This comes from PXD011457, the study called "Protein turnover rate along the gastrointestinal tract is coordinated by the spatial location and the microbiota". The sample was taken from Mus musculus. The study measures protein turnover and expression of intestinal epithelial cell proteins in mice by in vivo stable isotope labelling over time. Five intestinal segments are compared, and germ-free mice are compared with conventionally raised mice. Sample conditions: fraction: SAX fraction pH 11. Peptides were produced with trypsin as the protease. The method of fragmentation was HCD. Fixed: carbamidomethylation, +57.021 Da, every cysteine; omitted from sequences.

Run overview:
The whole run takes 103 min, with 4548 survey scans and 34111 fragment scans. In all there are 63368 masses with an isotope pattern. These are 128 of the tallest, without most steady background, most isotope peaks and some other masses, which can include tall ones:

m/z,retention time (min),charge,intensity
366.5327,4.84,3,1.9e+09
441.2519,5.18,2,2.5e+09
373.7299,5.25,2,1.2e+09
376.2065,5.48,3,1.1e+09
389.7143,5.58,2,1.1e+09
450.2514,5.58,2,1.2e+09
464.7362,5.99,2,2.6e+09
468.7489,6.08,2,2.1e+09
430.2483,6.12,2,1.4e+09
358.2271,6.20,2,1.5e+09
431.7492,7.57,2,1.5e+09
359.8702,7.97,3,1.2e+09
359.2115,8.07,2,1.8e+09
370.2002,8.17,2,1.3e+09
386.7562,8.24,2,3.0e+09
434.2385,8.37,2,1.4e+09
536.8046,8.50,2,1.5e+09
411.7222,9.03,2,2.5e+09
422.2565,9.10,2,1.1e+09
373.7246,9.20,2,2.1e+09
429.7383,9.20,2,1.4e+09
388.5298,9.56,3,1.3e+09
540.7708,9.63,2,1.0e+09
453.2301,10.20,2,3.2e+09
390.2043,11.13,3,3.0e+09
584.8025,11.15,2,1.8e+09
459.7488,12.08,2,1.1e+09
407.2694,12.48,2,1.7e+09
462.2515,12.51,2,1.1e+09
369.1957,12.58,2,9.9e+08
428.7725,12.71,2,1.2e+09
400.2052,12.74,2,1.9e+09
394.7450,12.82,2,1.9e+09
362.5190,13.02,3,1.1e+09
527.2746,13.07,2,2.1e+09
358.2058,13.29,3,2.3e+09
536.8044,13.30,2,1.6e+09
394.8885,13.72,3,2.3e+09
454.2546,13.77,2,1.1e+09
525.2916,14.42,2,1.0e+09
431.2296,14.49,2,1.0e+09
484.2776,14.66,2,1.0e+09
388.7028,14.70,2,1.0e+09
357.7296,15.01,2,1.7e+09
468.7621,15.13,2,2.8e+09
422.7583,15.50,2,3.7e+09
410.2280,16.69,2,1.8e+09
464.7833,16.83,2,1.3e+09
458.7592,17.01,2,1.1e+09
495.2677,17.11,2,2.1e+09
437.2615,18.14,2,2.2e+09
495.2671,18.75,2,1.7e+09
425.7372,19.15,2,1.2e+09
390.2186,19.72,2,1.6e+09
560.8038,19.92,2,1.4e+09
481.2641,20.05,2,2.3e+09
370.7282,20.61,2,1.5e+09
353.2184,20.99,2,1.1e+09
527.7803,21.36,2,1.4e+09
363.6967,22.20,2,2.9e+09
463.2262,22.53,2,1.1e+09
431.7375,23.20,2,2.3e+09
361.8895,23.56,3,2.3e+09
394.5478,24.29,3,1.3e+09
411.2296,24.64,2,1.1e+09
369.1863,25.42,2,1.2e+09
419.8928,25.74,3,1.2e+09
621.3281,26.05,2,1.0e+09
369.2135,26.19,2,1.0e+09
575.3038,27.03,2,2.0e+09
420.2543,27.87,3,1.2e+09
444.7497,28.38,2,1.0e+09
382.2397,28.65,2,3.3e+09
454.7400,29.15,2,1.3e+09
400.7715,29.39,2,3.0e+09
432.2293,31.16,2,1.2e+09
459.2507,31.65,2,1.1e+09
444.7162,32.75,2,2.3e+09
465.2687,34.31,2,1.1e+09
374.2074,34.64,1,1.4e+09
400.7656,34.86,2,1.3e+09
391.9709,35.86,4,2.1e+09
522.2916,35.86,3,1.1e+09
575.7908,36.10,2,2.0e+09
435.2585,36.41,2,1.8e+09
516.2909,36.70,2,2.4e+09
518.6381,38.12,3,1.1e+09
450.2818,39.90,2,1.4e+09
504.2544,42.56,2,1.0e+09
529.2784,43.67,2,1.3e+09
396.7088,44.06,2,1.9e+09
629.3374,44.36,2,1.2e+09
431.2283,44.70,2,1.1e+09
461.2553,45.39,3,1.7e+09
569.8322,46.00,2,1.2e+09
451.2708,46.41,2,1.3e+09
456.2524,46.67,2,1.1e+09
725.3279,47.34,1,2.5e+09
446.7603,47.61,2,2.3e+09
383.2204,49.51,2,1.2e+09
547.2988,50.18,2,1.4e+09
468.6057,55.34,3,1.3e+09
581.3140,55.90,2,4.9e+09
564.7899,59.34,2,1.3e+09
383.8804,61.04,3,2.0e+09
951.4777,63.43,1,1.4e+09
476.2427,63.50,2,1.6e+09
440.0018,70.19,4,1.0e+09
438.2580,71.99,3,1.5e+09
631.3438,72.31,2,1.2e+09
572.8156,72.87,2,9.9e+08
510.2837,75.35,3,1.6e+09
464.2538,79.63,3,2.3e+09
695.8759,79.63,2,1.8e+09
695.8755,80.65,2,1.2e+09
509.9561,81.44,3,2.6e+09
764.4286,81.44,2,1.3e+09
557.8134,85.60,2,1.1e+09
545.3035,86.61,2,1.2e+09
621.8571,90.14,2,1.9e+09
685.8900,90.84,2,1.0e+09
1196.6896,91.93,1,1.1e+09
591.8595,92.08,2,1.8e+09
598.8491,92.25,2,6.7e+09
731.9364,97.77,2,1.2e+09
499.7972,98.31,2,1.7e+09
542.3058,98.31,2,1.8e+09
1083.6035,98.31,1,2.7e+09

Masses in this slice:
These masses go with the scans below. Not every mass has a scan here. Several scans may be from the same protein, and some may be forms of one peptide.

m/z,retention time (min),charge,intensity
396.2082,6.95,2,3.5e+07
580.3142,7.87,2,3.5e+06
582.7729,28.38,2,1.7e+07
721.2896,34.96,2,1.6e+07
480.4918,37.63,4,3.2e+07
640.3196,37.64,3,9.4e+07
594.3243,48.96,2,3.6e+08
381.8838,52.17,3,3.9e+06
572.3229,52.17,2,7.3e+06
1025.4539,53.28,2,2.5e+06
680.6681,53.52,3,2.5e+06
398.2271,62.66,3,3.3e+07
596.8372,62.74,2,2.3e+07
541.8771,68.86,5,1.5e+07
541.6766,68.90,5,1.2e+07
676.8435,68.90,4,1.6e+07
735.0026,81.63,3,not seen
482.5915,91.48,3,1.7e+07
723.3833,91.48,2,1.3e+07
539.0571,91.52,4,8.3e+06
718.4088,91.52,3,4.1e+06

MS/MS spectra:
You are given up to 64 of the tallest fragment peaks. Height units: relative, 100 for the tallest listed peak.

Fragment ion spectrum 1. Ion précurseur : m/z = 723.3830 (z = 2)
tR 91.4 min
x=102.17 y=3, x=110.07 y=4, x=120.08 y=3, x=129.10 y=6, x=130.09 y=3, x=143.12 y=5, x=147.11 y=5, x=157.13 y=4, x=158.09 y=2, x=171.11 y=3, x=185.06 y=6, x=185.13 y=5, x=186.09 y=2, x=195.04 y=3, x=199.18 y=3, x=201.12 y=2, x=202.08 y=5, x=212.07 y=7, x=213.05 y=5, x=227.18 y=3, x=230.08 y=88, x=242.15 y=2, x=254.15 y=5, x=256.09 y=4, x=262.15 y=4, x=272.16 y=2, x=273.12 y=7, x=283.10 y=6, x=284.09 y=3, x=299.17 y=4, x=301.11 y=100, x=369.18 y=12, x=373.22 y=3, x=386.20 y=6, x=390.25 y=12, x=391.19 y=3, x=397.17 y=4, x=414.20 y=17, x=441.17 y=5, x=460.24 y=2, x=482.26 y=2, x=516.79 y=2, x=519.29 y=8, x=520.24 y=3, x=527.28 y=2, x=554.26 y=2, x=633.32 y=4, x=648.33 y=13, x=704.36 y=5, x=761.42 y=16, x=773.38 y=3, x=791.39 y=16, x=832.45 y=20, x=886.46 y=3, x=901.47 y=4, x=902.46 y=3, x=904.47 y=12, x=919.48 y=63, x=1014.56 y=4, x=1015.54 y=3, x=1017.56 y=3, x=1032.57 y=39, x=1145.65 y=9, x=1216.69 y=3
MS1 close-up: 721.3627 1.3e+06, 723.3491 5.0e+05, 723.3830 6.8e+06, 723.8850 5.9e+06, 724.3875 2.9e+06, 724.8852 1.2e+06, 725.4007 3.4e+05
What each peak is: 147.11 is y1, 390.25 is y3, 519.29 is y4, 648.33 is y5, 761.42 is y6, 832.45 is y7, 919.48 is y8, 460.24 is y8++, 1032.57 is y9, 516.79 is y9++, 1145.65 is y10, 1216.69 is y11, 230.08 is b2, 301.11 is b3, 414.20 is b4, 527.28 is b5, 129.10 is y1-H2O, 130.09 is y1-NH3, 373.22 is y3-NH3, 901.47 is y8-H2O, 902.46 is y8-NH3, 1014.56 is y9-H2O, 1015.54 is y9-NH3, 212.07 is b2-H2O, 213.05 is b2-NH3, 283.10 is b3-H2O, 284.09 is b3-NH3, 397.17 is b4-NH3, 202.08 is a2, 273.12 is a3, 386.20 is a4, 157.13 is internal-AL-CO, 158.09 is internal-NA-CO, 185.13 is internal-AL, 186.09 is internal-NA, 199.18 is internal-LL-CO, 201.12 is internal-LS, 227.18 is internal-LL, 254.15 is internal-LSA-H2O, 272.16 is internal-LSA, 299.17 is internal-NAL
Ranked matches:
#1 DNALLSAIEESRK [99%]

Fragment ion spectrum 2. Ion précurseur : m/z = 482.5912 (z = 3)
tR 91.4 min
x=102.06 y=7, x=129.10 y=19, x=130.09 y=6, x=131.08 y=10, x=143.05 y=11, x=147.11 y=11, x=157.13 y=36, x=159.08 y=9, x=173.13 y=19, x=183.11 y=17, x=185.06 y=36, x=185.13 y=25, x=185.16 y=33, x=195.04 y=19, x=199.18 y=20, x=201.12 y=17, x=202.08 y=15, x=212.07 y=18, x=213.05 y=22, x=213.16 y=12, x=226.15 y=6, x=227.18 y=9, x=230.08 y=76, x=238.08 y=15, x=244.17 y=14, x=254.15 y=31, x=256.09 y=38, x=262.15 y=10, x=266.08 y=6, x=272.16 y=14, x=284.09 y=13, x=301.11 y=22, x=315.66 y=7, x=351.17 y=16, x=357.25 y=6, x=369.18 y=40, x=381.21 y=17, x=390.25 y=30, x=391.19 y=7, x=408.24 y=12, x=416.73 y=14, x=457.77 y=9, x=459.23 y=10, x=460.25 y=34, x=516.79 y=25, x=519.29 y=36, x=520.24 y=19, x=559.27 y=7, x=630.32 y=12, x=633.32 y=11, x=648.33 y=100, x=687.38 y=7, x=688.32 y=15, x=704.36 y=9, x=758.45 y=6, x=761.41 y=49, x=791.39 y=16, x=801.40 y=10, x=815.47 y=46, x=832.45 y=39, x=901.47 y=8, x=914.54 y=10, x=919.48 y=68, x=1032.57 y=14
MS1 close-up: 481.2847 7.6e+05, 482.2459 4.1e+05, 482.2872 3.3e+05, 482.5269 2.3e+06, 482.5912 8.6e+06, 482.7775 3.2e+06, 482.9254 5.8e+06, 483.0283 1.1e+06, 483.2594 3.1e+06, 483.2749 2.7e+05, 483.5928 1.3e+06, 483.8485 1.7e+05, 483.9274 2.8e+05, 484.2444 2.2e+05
The same neutral mass as scan 1, at another charge and at about the same time. The peaks in common include scan 1's y4, y5, y6, y7, y8, y8++, y9 and y9++.
What each peak is: 147.11 is y1, 390.25 is y3, 519.29 is y4, 648.33 is y5, 761.41 is y6, 381.21 is y6++, 832.45 is y7, 416.73 is y7++, 919.48 is y8, 460.25 is y8++, 1032.57 is y9, 516.79 is y9++, 230.08 is b2, 301.11 is b3, 129.10 is y1-H2O, 130.09 is y1-NH3, 630.32 is y5-H2O, 315.66 is y5-H2O++, 901.47 is y8-H2O, 212.07 is b2-H2O, 213.05 is b2-NH3, 284.09 is b3-NH3, 202.08 is a2, 131.08 is internal-SA-CO, 157.13 is internal-AL-CO, 159.08 is internal-SA, 173.13 is internal-LS-CO, 183.11 is internal-LS-H2O, 185.13 is internal-AL, 199.18 is internal-LL-CO, 201.12 is internal-LS, 227.18 is internal-LL, 254.15 is internal-LSA-H2O, 272.16 is internal-LSA, 102.06 is imm. E
Ranked matches:
#1 DNALLSAIEESRK [99%]

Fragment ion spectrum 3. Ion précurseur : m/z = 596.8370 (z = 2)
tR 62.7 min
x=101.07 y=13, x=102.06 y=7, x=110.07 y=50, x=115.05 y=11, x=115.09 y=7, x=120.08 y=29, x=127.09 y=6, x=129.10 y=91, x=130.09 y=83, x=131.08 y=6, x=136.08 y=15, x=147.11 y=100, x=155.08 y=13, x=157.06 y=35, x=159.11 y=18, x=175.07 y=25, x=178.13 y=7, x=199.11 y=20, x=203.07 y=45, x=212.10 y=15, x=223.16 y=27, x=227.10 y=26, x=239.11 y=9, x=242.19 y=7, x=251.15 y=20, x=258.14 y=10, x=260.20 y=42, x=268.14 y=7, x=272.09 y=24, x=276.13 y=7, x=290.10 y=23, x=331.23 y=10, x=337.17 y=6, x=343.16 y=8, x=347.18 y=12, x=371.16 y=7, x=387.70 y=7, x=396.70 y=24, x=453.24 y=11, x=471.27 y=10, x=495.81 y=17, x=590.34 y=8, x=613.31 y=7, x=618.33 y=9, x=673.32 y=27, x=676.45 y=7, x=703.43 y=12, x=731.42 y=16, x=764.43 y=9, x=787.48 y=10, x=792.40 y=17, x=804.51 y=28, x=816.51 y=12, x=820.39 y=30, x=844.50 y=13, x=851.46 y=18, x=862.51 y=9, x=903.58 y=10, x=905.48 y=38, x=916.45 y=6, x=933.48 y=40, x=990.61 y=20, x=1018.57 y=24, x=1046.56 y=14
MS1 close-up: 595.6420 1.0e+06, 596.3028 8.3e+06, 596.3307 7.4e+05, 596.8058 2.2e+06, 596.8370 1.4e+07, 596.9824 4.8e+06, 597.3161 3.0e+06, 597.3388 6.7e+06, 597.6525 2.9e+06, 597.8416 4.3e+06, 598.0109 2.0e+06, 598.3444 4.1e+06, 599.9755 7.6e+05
What each peak is: 147.11 is y1, 260.20 is y2, 676.45 is y5, 804.51 is y6, 903.58 is y7, 990.61 is y8, 495.81 is y8++, 203.07 is b2, 290.10 is b3, 673.32 is b6, 337.17 is b6++, 820.39 is b7, 933.48 is b8, 1046.56 is b9, 129.10 is y1-H2O, 130.09 is y1-NH3, 242.19 is y2-H2O, 787.48 is y6-NH3, 272.09 is b3-H2O, 371.16 is b4-H2O, 916.45 is b8-NH3, 175.07 is a2, 792.40 is a7, 905.48 is a8, 1018.57 is a9, 471.27 is internal-SVQR, 101.07 is imm. Q, 120.08 is imm. F
Ranked matches:
#1 SDSVQRFLLK [99%]

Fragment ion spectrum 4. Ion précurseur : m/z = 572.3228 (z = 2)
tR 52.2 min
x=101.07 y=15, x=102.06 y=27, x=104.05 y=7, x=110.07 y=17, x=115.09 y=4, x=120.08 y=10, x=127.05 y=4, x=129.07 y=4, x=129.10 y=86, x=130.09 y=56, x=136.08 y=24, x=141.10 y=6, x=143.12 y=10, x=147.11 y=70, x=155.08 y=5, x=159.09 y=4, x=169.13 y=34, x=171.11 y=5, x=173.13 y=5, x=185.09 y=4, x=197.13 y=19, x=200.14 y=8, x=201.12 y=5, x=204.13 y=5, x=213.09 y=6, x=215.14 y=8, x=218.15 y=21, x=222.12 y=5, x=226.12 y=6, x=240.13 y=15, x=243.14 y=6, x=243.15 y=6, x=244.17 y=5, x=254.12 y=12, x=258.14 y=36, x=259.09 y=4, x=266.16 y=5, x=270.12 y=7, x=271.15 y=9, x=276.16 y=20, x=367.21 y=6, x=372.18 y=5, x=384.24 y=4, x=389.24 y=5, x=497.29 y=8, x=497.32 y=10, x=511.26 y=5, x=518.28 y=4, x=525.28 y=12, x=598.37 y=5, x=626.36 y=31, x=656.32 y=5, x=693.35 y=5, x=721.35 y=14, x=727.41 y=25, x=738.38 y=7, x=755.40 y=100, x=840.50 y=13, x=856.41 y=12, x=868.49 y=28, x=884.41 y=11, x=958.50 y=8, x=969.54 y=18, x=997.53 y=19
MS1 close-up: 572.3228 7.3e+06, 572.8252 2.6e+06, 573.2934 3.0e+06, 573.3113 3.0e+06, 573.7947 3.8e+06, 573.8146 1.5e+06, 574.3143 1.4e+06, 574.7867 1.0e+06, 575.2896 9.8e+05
What each peak is: 147.11 is y1, 276.16 is y2, 389.24 is y3, 518.28 is y4, 271.15 is b2, 384.24 is b3, 497.32 is b4, 626.36 is b5, 755.40 is b6, 868.49 is b7, 997.53 is b8, 129.10 is y1-H2O, 130.09 is y1-NH3, 258.14 is y2-H2O, 254.12 is b2-NH3, 367.21 is b3-NH3, 738.38 is b6-NH3, 598.37 is a5, 727.41 is a6, 840.50 is a7, 969.54 is a8, 215.14 is internal-LE-CO, 243.14 is internal-LE, 259.09 is internal-EE, 372.18 is internal-LEE, 102.06 is imm. E
Ranked matches:
#1 NRILEEIEK [99%]

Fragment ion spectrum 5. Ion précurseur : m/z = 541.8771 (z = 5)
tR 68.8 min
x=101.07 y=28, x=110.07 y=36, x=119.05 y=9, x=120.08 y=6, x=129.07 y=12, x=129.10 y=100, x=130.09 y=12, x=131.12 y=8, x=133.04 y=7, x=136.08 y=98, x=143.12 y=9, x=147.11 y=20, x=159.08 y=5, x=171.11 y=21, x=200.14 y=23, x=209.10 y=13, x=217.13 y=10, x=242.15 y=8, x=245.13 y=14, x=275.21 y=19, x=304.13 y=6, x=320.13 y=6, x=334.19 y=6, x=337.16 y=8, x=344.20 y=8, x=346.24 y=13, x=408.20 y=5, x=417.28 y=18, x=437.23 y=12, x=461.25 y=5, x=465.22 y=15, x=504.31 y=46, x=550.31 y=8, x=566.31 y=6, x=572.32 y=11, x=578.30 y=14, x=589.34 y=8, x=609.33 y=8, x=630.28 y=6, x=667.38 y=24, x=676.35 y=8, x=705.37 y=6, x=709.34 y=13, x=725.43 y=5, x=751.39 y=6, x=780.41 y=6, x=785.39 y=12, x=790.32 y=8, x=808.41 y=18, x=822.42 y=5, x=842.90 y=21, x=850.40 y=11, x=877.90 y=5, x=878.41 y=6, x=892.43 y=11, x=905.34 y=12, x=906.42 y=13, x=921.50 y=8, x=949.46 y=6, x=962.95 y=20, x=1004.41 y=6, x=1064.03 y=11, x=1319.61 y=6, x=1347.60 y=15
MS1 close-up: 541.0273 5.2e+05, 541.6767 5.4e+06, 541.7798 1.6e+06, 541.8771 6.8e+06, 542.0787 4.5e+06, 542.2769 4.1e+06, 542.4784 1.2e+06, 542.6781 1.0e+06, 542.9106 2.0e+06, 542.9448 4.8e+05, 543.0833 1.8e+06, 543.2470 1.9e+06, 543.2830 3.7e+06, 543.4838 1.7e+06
What each peak is: 147.11 is y1, 275.21 is y2, 346.24 is y3, 417.28 is y4, 504.31 is y5, 667.38 is y6, 334.19 is y6++, 705.37 is y12++, 785.39 is y13++, 842.90 is y14++, 892.43 is y15++, 1064.03 is y18++, 171.11 is b2, 242.15 is b3, 578.30 is b6, 822.42 is b8, 921.50 is b9, 461.25 is b9++, 962.95 is b17++, 129.10 is y1-H2O, 130.09 is y1-NH3, 143.12 is a2, 550.31 is a6, 129.07 is internal-GA, 159.08 is internal-SA, 200.14 is internal-AK, 209.10 is internal-AH, 217.13 is internal-PF-CO, 245.13 is internal-PF, 337.16 is internal-QAH, 344.20 is internal-PFV, 408.20 is internal-AQAH, 101.07 is imm. Q, 110.07 is imm. H, 120.08 is imm. F, 133.04 is imm. C(cam), 136.08 is imm. Y
Ranked matches:
#1 LGAQAHPFVVDCSQREEIYSAAKK via the M+1 peak [99%]

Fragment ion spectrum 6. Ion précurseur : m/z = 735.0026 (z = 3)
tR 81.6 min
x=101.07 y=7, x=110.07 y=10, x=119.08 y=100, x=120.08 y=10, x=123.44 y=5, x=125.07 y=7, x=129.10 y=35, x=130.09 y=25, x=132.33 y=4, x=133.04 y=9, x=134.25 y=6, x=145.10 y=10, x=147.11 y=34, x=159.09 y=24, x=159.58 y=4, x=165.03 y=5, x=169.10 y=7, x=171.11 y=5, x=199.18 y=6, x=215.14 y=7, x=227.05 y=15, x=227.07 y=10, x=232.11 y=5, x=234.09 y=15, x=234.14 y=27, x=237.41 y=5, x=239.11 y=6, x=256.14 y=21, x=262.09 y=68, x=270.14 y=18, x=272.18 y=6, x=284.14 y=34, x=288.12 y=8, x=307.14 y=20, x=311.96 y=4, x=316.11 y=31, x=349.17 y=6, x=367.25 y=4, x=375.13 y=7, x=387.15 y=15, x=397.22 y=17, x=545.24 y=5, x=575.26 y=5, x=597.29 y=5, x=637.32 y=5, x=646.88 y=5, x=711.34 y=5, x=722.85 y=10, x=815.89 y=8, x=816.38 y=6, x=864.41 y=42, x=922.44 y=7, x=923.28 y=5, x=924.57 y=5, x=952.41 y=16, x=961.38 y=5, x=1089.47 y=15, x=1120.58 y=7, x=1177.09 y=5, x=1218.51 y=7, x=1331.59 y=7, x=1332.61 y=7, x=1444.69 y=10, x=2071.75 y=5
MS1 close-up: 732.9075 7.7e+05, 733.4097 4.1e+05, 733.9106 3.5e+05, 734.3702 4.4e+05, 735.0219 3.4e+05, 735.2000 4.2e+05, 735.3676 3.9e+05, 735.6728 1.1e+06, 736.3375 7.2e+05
What each peak is: 147.11 is y1, 307.14 is y2, 952.41 is y7, 1089.47 is y8, 545.24 is y8++, 1218.51 is y9, 1331.59 is y10, 1444.69 is y11, 722.85 is y11++, 815.89 is y12++, 864.41 is y13++, 262.09 is b2, 129.10 is y1-H2O, 130.09 is y1-NH3, 234.09 is a2, 375.13 is internal-CVD, 397.22 is internal-PWL, 110.07 is imm. H, 133.04 is imm. C(cam), 159.09 is imm. W, 1332.61 is y10 iso1
Ranked matches:
#1 TCVDPWLLEHRTCPMCK [99%]

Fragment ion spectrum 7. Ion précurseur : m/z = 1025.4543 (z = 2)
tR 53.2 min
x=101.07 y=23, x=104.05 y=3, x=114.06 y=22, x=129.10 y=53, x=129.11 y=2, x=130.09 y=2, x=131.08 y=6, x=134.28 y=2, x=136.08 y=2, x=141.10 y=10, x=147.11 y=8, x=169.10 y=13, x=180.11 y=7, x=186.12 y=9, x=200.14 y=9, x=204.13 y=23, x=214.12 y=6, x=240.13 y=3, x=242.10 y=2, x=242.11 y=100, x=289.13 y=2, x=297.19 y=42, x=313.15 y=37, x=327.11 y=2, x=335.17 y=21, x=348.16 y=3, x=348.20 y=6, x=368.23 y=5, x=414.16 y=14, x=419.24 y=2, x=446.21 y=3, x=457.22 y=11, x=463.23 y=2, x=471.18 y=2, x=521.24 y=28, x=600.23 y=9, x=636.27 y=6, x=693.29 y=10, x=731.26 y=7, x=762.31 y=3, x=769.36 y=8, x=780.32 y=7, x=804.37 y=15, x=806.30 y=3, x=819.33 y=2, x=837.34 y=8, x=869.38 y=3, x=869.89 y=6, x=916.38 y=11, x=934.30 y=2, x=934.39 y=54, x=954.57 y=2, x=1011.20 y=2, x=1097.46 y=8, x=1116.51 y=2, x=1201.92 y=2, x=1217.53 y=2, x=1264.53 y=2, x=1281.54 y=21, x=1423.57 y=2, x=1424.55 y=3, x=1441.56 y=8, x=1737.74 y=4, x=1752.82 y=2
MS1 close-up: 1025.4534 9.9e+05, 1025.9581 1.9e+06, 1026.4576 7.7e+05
What each peak is: 147.11 is y1, 204.13 is y2, 335.17 is y3, 521.24 is y5, 693.29 is y7, 780.32 is y8, 837.34 is y9, 934.39 is y10, 1097.46 is y11, 1281.54 is y13, 1441.56 is y14, 1737.74 is y17, 869.38 is y17++, 114.06 is b1, 242.11 is b2, 313.15 is b3, 769.36 is b7, 1116.51 is b10, 129.10 is y1-H2O, 130.09 is y1-NH3, 186.12 is y2-H2O, 446.21 is y4-H2O, 762.31 is y8-H2O, 819.33 is y9-H2O, 916.38 is y10-H2O, 1264.53 is y13-NH3, 1423.57 is y14-H2O, 1424.55 is y14-NH3, 463.23 is b5-H2O, 214.12 is a2, 141.10 is internal-AP-CO, 169.10 is internal-AP, 200.14 is internal-AK, 240.13 is internal-APA, 289.13 is internal-KC, 297.19 is internal-PAK, 348.16 is internal-PSY, 368.23 is internal-APAK, 414.16 is internal-PGSGD, 457.22 is internal-PAKC, 471.18 is internal-PGSGDG, 101.07 is imm. Q, 104.05 is imm. M, 136.08 is imm. Y, 869.89 is y17++ iso1
Ranked matches:
#1 (+42.01)-AQAPAKCPSYPGSGDGEMGK [99%]

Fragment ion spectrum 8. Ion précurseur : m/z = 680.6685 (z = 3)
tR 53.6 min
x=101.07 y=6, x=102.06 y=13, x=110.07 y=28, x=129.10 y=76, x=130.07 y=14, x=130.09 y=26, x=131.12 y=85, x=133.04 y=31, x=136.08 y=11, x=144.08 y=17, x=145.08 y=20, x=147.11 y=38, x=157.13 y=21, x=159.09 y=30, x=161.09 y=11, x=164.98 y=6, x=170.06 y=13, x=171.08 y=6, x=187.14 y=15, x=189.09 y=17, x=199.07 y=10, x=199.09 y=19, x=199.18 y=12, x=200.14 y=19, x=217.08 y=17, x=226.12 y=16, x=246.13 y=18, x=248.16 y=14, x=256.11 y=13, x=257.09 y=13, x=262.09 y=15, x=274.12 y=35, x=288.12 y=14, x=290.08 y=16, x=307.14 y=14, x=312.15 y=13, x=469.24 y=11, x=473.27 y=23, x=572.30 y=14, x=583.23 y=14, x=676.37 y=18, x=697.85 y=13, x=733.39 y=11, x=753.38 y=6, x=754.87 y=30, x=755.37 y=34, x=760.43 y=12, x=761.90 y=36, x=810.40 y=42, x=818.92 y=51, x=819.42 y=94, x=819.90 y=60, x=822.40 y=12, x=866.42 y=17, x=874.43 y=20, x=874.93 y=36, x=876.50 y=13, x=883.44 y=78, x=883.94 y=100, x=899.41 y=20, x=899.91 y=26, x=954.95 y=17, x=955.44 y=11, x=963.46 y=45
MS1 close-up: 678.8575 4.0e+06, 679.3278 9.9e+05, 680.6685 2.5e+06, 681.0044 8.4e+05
What each peak is: 147.11 is y1, 676.37 is y11++, 733.39 is y12++, 761.90 is y13++, 818.92 is y14++, 883.44 is y15++, 963.46 is y16++, 274.12 is b2, 129.10 is y1-H2O, 130.09 is y1-NH3, 876.50 is y7-NH3, 753.38 is y13-NH3++, 810.40 is y14-NH3++, 874.43 is y15-H2O++, 874.93 is y15-NH3++, 954.95 is y16-NH3++, 256.11 is b2-H2O, 246.13 is a2, 102.06 is imm. E, 133.04 is imm. C(cam), 819.42 is y14++ iso1, 883.94 is y15++ iso1
Ranked matches:
#1 LCENGNMNNVVTRRFSK via the M+1 peak [90%]

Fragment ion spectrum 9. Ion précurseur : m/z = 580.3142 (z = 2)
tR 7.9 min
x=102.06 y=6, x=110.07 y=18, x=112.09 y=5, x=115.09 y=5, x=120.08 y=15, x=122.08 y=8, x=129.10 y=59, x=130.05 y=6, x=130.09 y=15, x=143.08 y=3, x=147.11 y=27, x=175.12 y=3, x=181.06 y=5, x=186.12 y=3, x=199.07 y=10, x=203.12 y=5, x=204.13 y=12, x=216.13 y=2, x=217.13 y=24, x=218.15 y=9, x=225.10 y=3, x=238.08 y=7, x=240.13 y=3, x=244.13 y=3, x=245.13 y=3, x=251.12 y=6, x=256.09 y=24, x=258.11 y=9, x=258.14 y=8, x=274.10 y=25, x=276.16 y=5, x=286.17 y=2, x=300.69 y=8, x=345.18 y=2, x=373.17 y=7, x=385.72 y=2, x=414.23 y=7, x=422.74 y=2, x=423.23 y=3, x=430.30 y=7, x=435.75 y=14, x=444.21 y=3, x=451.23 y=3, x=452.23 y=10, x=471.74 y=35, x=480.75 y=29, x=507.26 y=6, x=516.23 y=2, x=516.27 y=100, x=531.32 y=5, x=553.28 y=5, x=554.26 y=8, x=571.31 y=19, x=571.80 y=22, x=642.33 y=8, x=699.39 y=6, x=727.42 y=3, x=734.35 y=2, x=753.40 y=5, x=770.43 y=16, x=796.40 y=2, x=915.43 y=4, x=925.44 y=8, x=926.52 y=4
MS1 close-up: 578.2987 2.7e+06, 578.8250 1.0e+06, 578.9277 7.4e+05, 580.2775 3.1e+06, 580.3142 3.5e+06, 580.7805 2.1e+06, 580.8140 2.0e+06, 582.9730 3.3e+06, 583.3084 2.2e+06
What each peak is: 147.11 is y1, 218.15 is y2, 130.05 is b1, 274.10 is b3, 373.17 is b4, 444.21 is b5, 414.23 is b8++, 471.74 is b9++, 507.26 is b10++, 129.10 is y1-H2O, 130.09 is y1-NH3, 699.39 is y6-NH3, 770.43 is y7-NH3, 385.72 is y7-NH3++, 926.52 is y9-NH3, 199.07 is b2-H2O, 256.09 is b3-H2O, 925.44 is b9-NH3, 102.06 is a1, 345.18 is a4, 571.31 is parent-H2O++, 571.80 is parent-NH3++, 244.13 is internal-SGV, 112.09 is imm. R-NH3
Ranked matches:
#1 (+42.01)-SSGVAARRDAK [95%]

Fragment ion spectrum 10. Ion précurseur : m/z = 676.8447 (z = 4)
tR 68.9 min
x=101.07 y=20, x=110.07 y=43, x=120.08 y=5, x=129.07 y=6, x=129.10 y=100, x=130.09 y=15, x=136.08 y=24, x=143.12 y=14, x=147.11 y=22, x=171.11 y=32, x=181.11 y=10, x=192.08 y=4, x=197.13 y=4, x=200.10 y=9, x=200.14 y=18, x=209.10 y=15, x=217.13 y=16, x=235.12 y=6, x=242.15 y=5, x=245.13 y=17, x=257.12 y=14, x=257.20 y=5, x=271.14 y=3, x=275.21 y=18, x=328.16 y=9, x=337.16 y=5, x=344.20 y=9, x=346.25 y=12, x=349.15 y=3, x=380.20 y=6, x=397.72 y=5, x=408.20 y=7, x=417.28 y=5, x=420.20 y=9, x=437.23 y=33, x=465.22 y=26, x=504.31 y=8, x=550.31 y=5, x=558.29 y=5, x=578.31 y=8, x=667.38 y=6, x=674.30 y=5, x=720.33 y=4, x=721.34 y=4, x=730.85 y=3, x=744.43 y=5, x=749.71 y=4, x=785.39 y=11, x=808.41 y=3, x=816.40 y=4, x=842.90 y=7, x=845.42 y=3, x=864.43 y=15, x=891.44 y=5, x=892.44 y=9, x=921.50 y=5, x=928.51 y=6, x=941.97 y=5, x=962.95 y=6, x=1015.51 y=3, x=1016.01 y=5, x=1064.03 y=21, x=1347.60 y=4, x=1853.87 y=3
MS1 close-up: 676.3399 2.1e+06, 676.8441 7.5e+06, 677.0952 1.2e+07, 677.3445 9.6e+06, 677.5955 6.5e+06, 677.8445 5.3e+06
What each peak is: 147.11 is y1, 275.21 is y2, 346.25 is y3, 417.28 is y4, 504.31 is y5, 667.38 is y6, 785.39 is y13++, 842.90 is y14++, 892.44 is y15++, 941.97 is y16++, 1015.51 is y17++, 1064.03 is y18++, 845.42 is y22+++, 864.43 is y23+++, 171.11 is b2, 242.15 is b3, 578.31 is b6, 921.50 is b9, 962.95 is b17++, 129.10 is y1-H2O, 130.09 is y1-NH3, 257.20 is y2-H2O, 143.12 is a2, 550.31 is a6, 129.07 is internal-GA, 181.11 is internal-AH-CO, 200.10 is internal-AQ, 200.14 is internal-AK, 209.10 is internal-AH, 217.13 is internal-PF-CO, 235.12 is internal-HP, 245.13 is internal-PF, 257.12 is internal-GAQ, 271.14 is internal-AQA, 328.16 is internal-GAQA, 337.16 is internal-QAH, 344.20 is internal-PFV, 408.20 is internal-AQAH, 558.29 is internal-PFVVD, 101.07 is imm. Q, 110.07 is imm. H, 120.08 is imm. F, 136.08 is imm. Y, 1016.01 is y17++ iso1
Ranked matches:
#1 LGAQAHPFVVDCSQREEIYSAAKK [99%]

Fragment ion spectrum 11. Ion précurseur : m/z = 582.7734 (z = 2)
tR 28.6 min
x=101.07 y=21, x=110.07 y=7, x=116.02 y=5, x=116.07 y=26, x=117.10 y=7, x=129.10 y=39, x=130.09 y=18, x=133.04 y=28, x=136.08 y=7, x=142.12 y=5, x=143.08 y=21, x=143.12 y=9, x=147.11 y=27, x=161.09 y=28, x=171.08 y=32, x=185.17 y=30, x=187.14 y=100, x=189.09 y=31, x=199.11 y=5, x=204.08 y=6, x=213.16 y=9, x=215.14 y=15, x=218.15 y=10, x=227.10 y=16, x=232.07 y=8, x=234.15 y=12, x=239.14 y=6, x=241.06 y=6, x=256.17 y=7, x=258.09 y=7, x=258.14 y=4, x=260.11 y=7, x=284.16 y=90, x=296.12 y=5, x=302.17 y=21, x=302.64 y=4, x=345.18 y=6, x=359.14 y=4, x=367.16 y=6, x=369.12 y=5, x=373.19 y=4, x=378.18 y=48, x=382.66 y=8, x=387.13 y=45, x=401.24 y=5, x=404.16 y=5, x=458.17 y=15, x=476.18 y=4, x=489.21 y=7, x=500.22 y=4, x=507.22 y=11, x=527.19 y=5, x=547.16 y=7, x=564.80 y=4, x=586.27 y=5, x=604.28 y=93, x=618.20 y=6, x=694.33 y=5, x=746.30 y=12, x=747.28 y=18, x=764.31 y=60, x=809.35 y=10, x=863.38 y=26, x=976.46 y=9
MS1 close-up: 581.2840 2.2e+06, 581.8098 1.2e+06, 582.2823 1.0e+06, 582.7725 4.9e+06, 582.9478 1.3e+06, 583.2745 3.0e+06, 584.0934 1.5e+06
What each peak is: 147.11 is y1, 218.15 is y2, 378.18 is y3, 507.22 is y4, 604.28 is y5, 302.64 is y5++, 764.31 is y6, 382.66 is y6++, 863.38 is y7, 976.46 is y8, 189.09 is b2, 302.17 is b3, 401.24 is b4, 129.10 is y1-H2O, 130.09 is y1-NH3, 489.21 is y4-H2O, 586.27 is y5-H2O, 746.30 is y6-H2O, 747.28 is y6-NH3, 171.08 is b2-H2O, 284.16 is b3-H2O, 161.09 is a2, 185.17 is internal-LV-CO, 187.14 is internal-TL-CO, 199.11 is internal-PE-CO, 204.08 is internal-CA-CO, 213.16 is internal-LV, 215.14 is internal-TL, 227.10 is internal-PE, 232.07 is internal-CA, 258.09 is internal-CP, 260.11 is internal-VC, 369.12 is internal-CPE-H2O, 373.19 is internal-LVC, 387.13 is internal-CPE, 458.17 is internal-PECA, 547.16 is internal-CPEC, 133.04 is imm. C(cam)
Ranked matches:
#1 STLVCPECAK [99%]

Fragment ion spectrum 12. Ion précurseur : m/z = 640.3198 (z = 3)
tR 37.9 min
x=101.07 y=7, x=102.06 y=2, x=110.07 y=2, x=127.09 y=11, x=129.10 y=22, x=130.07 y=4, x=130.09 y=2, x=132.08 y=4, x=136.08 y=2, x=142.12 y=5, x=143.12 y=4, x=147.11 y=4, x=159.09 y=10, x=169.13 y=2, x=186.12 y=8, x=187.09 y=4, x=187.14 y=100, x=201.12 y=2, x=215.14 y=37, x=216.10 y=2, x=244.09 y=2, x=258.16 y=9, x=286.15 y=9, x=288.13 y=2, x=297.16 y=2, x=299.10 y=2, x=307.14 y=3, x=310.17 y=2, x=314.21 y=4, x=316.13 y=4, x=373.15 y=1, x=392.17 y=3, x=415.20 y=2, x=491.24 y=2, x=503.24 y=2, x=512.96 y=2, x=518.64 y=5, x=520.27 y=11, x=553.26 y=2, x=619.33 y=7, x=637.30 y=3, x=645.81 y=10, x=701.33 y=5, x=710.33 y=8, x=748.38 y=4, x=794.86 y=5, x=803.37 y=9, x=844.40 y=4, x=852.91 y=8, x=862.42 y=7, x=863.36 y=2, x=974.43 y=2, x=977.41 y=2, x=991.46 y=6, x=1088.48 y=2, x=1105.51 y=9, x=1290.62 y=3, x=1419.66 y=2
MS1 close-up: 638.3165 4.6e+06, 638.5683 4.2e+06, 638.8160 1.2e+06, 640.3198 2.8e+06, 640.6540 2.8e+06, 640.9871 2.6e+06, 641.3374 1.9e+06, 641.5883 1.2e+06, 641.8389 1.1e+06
What each peak is: 147.11 is y1, 307.14 is y2, 520.27 is y4, 619.33 is y5, 310.17 is y5++, 748.38 is y6, 862.42 is y7, 991.46 is y8, 1105.51 is y9, 553.26 is y9++, 1290.62 is y11, 645.81 is y11++, 1419.66 is y12, 710.33 is y12++, 803.37 is y13++, 852.91 is y14++, 215.14 is b2, 314.21 is b3, 129.10 is y1-H2O, 130.09 is y1-NH3, 503.24 is y4-NH3, 974.43 is y8-NH3, 1088.48 is y9-NH3, 637.30 is y11-NH3++, 701.33 is y12-H2O++, 794.86 is y13-NH3++, 187.14 is a2, 186.12 is internal-GK, 244.09 is internal-NE, 258.16 is internal-VW-CO, 286.15 is internal-VW, 288.13 is internal-WE-CO, 316.13 is internal-WE, 373.15 is internal-WEG, 415.20 is internal-VWE, 102.06 is imm. E, 159.09 is imm. W
Ranked matches:
#1 TIVWEGKNENEVGRCK [99%]

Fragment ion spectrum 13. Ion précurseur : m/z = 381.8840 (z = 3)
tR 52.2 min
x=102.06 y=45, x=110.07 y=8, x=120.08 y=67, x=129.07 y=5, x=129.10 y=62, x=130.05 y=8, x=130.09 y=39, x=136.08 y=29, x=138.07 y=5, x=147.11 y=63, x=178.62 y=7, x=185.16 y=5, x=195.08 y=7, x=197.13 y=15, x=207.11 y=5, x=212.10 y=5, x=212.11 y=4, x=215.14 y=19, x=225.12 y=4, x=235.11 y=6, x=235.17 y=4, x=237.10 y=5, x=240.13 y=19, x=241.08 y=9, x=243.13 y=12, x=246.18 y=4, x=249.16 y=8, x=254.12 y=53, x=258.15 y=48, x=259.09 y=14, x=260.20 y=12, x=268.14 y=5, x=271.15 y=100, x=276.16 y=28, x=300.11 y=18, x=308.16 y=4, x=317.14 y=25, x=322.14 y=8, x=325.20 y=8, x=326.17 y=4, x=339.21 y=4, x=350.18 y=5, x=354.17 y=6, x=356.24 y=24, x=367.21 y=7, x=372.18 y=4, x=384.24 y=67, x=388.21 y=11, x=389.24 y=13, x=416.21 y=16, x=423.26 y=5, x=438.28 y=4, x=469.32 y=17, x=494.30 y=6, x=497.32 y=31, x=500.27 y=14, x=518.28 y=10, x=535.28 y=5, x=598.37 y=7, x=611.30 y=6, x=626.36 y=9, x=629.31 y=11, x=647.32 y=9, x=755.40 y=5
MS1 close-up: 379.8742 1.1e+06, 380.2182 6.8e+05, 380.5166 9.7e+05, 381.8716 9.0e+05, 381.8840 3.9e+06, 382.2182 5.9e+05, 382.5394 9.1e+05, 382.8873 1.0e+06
Same neutral mass as scan 4, in a different charge state and at about the same time. Shared peaks include that scan's b3, b4, b5, b6, y1, y2, y3 and y4.
What each peak is: 147.11 is y1, 276.16 is y2, 389.24 is y3, 518.28 is y4, 647.32 is y5, 271.15 is b2, 384.24 is b3, 497.32 is b4, 626.36 is b5, 755.40 is b6, 129.10 is y1-H2O, 130.09 is y1-NH3, 258.15 is y2-H2O, 500.27 is y4-H2O, 629.31 is y5-H2O, 254.12 is b2-NH3, 367.21 is b3-NH3, 356.24 is a3, 469.32 is a4, 598.37 is a5, 215.14 is internal-LE-CO, 225.12 is internal-LE-H2O, 241.08 is internal-EE-H2O, 243.13 is internal-LE, 259.09 is internal-EE, 354.17 is internal-LEE-H2O, 372.18 is internal-LEE, 102.06 is imm. E
Ranked matches:
#1 NRILEEIEK [99%]

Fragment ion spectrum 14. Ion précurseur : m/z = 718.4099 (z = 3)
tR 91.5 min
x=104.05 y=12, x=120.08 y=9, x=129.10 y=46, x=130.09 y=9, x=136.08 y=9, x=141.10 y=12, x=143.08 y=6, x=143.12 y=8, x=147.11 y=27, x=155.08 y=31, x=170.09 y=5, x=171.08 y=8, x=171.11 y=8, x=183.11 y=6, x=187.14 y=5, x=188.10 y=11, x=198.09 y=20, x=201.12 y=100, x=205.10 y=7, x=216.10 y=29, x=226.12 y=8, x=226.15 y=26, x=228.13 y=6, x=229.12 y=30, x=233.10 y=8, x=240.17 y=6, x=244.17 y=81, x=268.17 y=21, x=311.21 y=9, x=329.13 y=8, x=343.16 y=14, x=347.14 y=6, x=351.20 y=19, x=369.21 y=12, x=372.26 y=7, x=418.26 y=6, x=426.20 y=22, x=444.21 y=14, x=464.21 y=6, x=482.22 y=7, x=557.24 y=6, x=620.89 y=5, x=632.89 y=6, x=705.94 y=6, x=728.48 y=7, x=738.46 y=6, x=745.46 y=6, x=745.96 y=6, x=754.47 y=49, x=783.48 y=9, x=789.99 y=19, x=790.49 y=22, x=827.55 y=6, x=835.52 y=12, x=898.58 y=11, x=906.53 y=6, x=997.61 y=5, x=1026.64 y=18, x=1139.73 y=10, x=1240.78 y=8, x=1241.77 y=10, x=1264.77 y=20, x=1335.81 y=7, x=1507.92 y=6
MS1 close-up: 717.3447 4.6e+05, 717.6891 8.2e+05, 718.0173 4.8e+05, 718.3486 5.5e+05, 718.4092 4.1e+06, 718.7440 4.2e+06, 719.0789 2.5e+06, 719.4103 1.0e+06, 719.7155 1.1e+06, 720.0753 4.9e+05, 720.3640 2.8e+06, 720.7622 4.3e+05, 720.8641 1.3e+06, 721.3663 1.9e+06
What each peak is: 147.11 is y1, 244.17 is y2, 372.26 is y3, 728.48 is y6, 827.55 is y7, 898.58 is y8, 1026.64 is y9, 1139.73 is y10, 1240.78 is y11, 620.89 is y11++, 705.94 is y13++, 754.47 is y14++, 789.99 is y15++, 229.12 is b2, 343.16 is b3, 444.21 is b4, 129.10 is y1-H2O, 130.09 is y1-NH3, 226.15 is y2-H2O, 745.46 is y14-H2O++, 745.96 is y14-NH3++, 426.20 is b4-H2O, 557.24 is b5-H2O, 201.12 is a2, 143.12 is internal-GL-CO, 155.08 is internal-PG, 171.11 is internal-GL, 188.10 is internal-NT-CO, 198.09 is internal-NT-H2O, 205.10 is internal-TM-CO, 216.10 is internal-NT, 226.12 is internal-APG, 228.13 is internal-LN, 233.10 is internal-TM, 268.17 is internal-PGL, 329.13 is internal-NTM-H2O, 347.14 is internal-NTM, 369.21 is internal-PGLT, 104.05 is imm. M, 790.49 is y15++ iso1, 1241.77 is y11 iso1
Ranked matches:
#1 DLNTMAPGLTIQAVRVTKPK [99%]

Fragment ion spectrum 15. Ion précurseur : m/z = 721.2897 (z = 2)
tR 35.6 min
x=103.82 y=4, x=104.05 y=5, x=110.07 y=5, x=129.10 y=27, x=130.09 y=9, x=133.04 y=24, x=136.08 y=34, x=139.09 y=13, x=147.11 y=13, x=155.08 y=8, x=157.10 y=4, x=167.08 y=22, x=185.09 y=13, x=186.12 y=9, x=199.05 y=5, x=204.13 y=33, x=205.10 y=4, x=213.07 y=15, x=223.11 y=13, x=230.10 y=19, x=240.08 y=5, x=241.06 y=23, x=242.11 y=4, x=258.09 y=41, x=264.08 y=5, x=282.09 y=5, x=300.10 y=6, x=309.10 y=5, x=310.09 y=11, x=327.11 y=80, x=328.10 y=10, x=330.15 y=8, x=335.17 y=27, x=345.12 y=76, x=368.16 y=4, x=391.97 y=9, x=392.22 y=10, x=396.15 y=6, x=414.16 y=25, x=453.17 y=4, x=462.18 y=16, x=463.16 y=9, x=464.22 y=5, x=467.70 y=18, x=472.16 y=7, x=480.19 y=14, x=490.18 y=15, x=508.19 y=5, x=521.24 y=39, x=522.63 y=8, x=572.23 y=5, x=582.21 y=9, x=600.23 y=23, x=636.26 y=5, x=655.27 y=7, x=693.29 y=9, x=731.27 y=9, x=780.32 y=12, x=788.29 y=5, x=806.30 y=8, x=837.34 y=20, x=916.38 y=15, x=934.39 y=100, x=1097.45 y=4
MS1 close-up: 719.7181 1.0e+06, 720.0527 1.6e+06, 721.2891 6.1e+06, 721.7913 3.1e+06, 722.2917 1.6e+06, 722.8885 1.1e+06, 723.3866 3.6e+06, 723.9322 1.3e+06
Compared with scan 7, the neutral mass is about 608.33 Da lighter. Recurring here: that scan's y2, y3, y5, y7, y8, y9, y10 and y11. Moved by the same mass: that scan's b10 to 508.19 (b4 here).
What each peak is: 147.11 is y1, 204.13 is y2, 335.17 is y3, 464.22 is y4, 521.24 is y5, 636.26 is y6, 693.29 is y7, 780.32 is y8, 837.34 is y9, 934.39 is y10, 467.70 is y10++, 1097.45 is y11, 258.09 is b2, 345.12 is b3, 508.19 is b4, 129.10 is y1-H2O, 130.09 is y1-NH3, 186.12 is y2-H2O, 916.38 is y10-H2O, 240.08 is b2-H2O, 327.11 is b3-H2O, 490.18 is b4-H2O, 133.04 is a1, 230.10 is a2, 480.19 is a4, 155.08 is internal-PG, 157.10 is internal-PS-CO, 167.08 is internal-PS-H2O, 185.09 is internal-PS, 242.11 is internal-PGS, 414.16 is internal-PGSGD, 104.05 is imm. M, 136.08 is imm. Y
Ranked matches:
#1 CPSYPGSGDGEMGK [99%]

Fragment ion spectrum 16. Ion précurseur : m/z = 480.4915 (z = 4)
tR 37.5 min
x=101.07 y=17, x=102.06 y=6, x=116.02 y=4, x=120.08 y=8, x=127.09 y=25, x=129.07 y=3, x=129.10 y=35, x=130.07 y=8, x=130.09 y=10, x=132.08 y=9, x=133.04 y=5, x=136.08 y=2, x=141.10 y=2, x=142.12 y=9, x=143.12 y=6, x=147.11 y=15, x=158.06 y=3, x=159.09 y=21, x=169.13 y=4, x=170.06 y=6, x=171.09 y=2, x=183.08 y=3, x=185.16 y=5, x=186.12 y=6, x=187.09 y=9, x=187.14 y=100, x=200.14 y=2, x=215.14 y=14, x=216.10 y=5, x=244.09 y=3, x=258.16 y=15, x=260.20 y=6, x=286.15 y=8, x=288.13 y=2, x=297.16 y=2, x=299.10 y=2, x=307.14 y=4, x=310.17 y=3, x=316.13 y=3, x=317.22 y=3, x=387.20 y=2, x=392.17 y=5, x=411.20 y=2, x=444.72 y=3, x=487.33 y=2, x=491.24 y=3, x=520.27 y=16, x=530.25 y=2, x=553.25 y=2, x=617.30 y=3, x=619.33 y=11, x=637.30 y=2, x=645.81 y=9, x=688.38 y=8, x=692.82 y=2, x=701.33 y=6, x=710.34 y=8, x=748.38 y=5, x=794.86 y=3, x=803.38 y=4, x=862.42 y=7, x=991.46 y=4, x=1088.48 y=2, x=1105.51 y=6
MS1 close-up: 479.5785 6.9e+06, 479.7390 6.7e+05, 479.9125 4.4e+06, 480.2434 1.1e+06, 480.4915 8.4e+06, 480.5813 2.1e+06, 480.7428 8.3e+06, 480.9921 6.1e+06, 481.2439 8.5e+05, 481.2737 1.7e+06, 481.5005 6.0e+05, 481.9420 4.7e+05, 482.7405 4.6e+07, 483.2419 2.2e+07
The same neutral mass as scan 12, in a different charge state and at about the same time. The peaks in common include scan 12's y6, y7, y8, y9, y9++, y11++, y12++ and y13++.
What each peak is: 147.11 is y1, 307.14 is y2, 520.27 is y4, 619.33 is y5, 310.17 is y5++, 748.38 is y6, 862.42 is y7, 991.46 is y8, 1105.51 is y9, 553.25 is y9++, 617.30 is y10++, 645.81 is y11++, 710.34 is y12++, 803.38 is y13++, 215.14 is b2, 129.10 is y1-H2O, 130.09 is y1-NH3, 1088.48 is y9-NH3, 637.30 is y11-NH3++, 701.33 is y12-H2O++, 794.86 is y13-NH3++, 187.14 is a2, 186.12 is internal-GK, 244.09 is internal-NE, 258.16 is internal-VW-CO, 286.15 is internal-VW, 288.13 is internal-WE-CO, 316.13 is internal-WE, 102.06 is imm. E, 133.04 is imm. C(cam), 159.09 is imm. W
Ranked matches:
#1 TIVWEGKNENEVGRCK [99%]

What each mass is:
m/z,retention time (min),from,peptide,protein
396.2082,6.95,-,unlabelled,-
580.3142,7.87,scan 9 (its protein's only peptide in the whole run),(+42.01)-SSGVAARRDAK,Zfyve21 (rests on one peptide)
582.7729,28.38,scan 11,STLVCPECAK,Usp15 (or a close relative)
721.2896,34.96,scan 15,CPSYPGSGDGEMGK,Gmds
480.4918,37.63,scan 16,TIVWEGKNENEVGRCK,Gmds
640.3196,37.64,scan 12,TIVWEGKNENEVGRCK,Gmds
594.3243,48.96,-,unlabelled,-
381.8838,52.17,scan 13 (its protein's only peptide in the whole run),NRILEEIEK,Camsap3 (rests on one peptide)
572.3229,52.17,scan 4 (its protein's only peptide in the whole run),NRILEEIEK,Camsap3 (rests on one peptide)
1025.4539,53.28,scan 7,(+42.01)-AQAPAKCPSYPGSGDGEMGK,Gmds
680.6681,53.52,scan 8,LCENGNMNNVVTRRFSK via the M+1 peak,Usp15
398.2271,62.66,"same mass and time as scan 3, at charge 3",SDSVQRFLLK,Erap1
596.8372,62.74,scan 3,SDSVQRFLLK,Erap1
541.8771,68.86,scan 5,LGAQAHPFVVDCSQREEIYSAAKK via the M+1 peak,Hsd17b11
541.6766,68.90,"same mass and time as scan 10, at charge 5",LGAQAHPFVVDCSQREEIYSAAKK,Hsd17b11
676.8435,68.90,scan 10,LGAQAHPFVVDCSQREEIYSAAKK,Hsd17b11
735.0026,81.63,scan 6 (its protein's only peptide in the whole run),TCVDPWLLEHRTCPMCK,Rnf128 (rests on one peptide)
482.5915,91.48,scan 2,DNALLSAIEESRK,Nup93
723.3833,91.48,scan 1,DNALLSAIEESRK,Nup93
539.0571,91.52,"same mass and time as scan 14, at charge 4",DLNTMAPGLTIQAVRVTKPK,Erlin1
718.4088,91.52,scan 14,DLNTMAPGLTIQAVRVTKPK,Erlin1

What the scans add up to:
- Scans 7, 12, 15 and 16: 3 peptides of GDP-mannose 4,6 dehydratase (Gmds, Q8K0C9). These scans cover residues 2-21 and 295-310 of its 372 residues.
- Scans 8 and 11: 2 peptides of Ubiquitin carboxyl-terminal hydrolase 15 (Usp15, Q8R5H1). These scans cover residues 138-154 and 444-453 of its 981 residues. 1 of the peptides could also come from a close relative.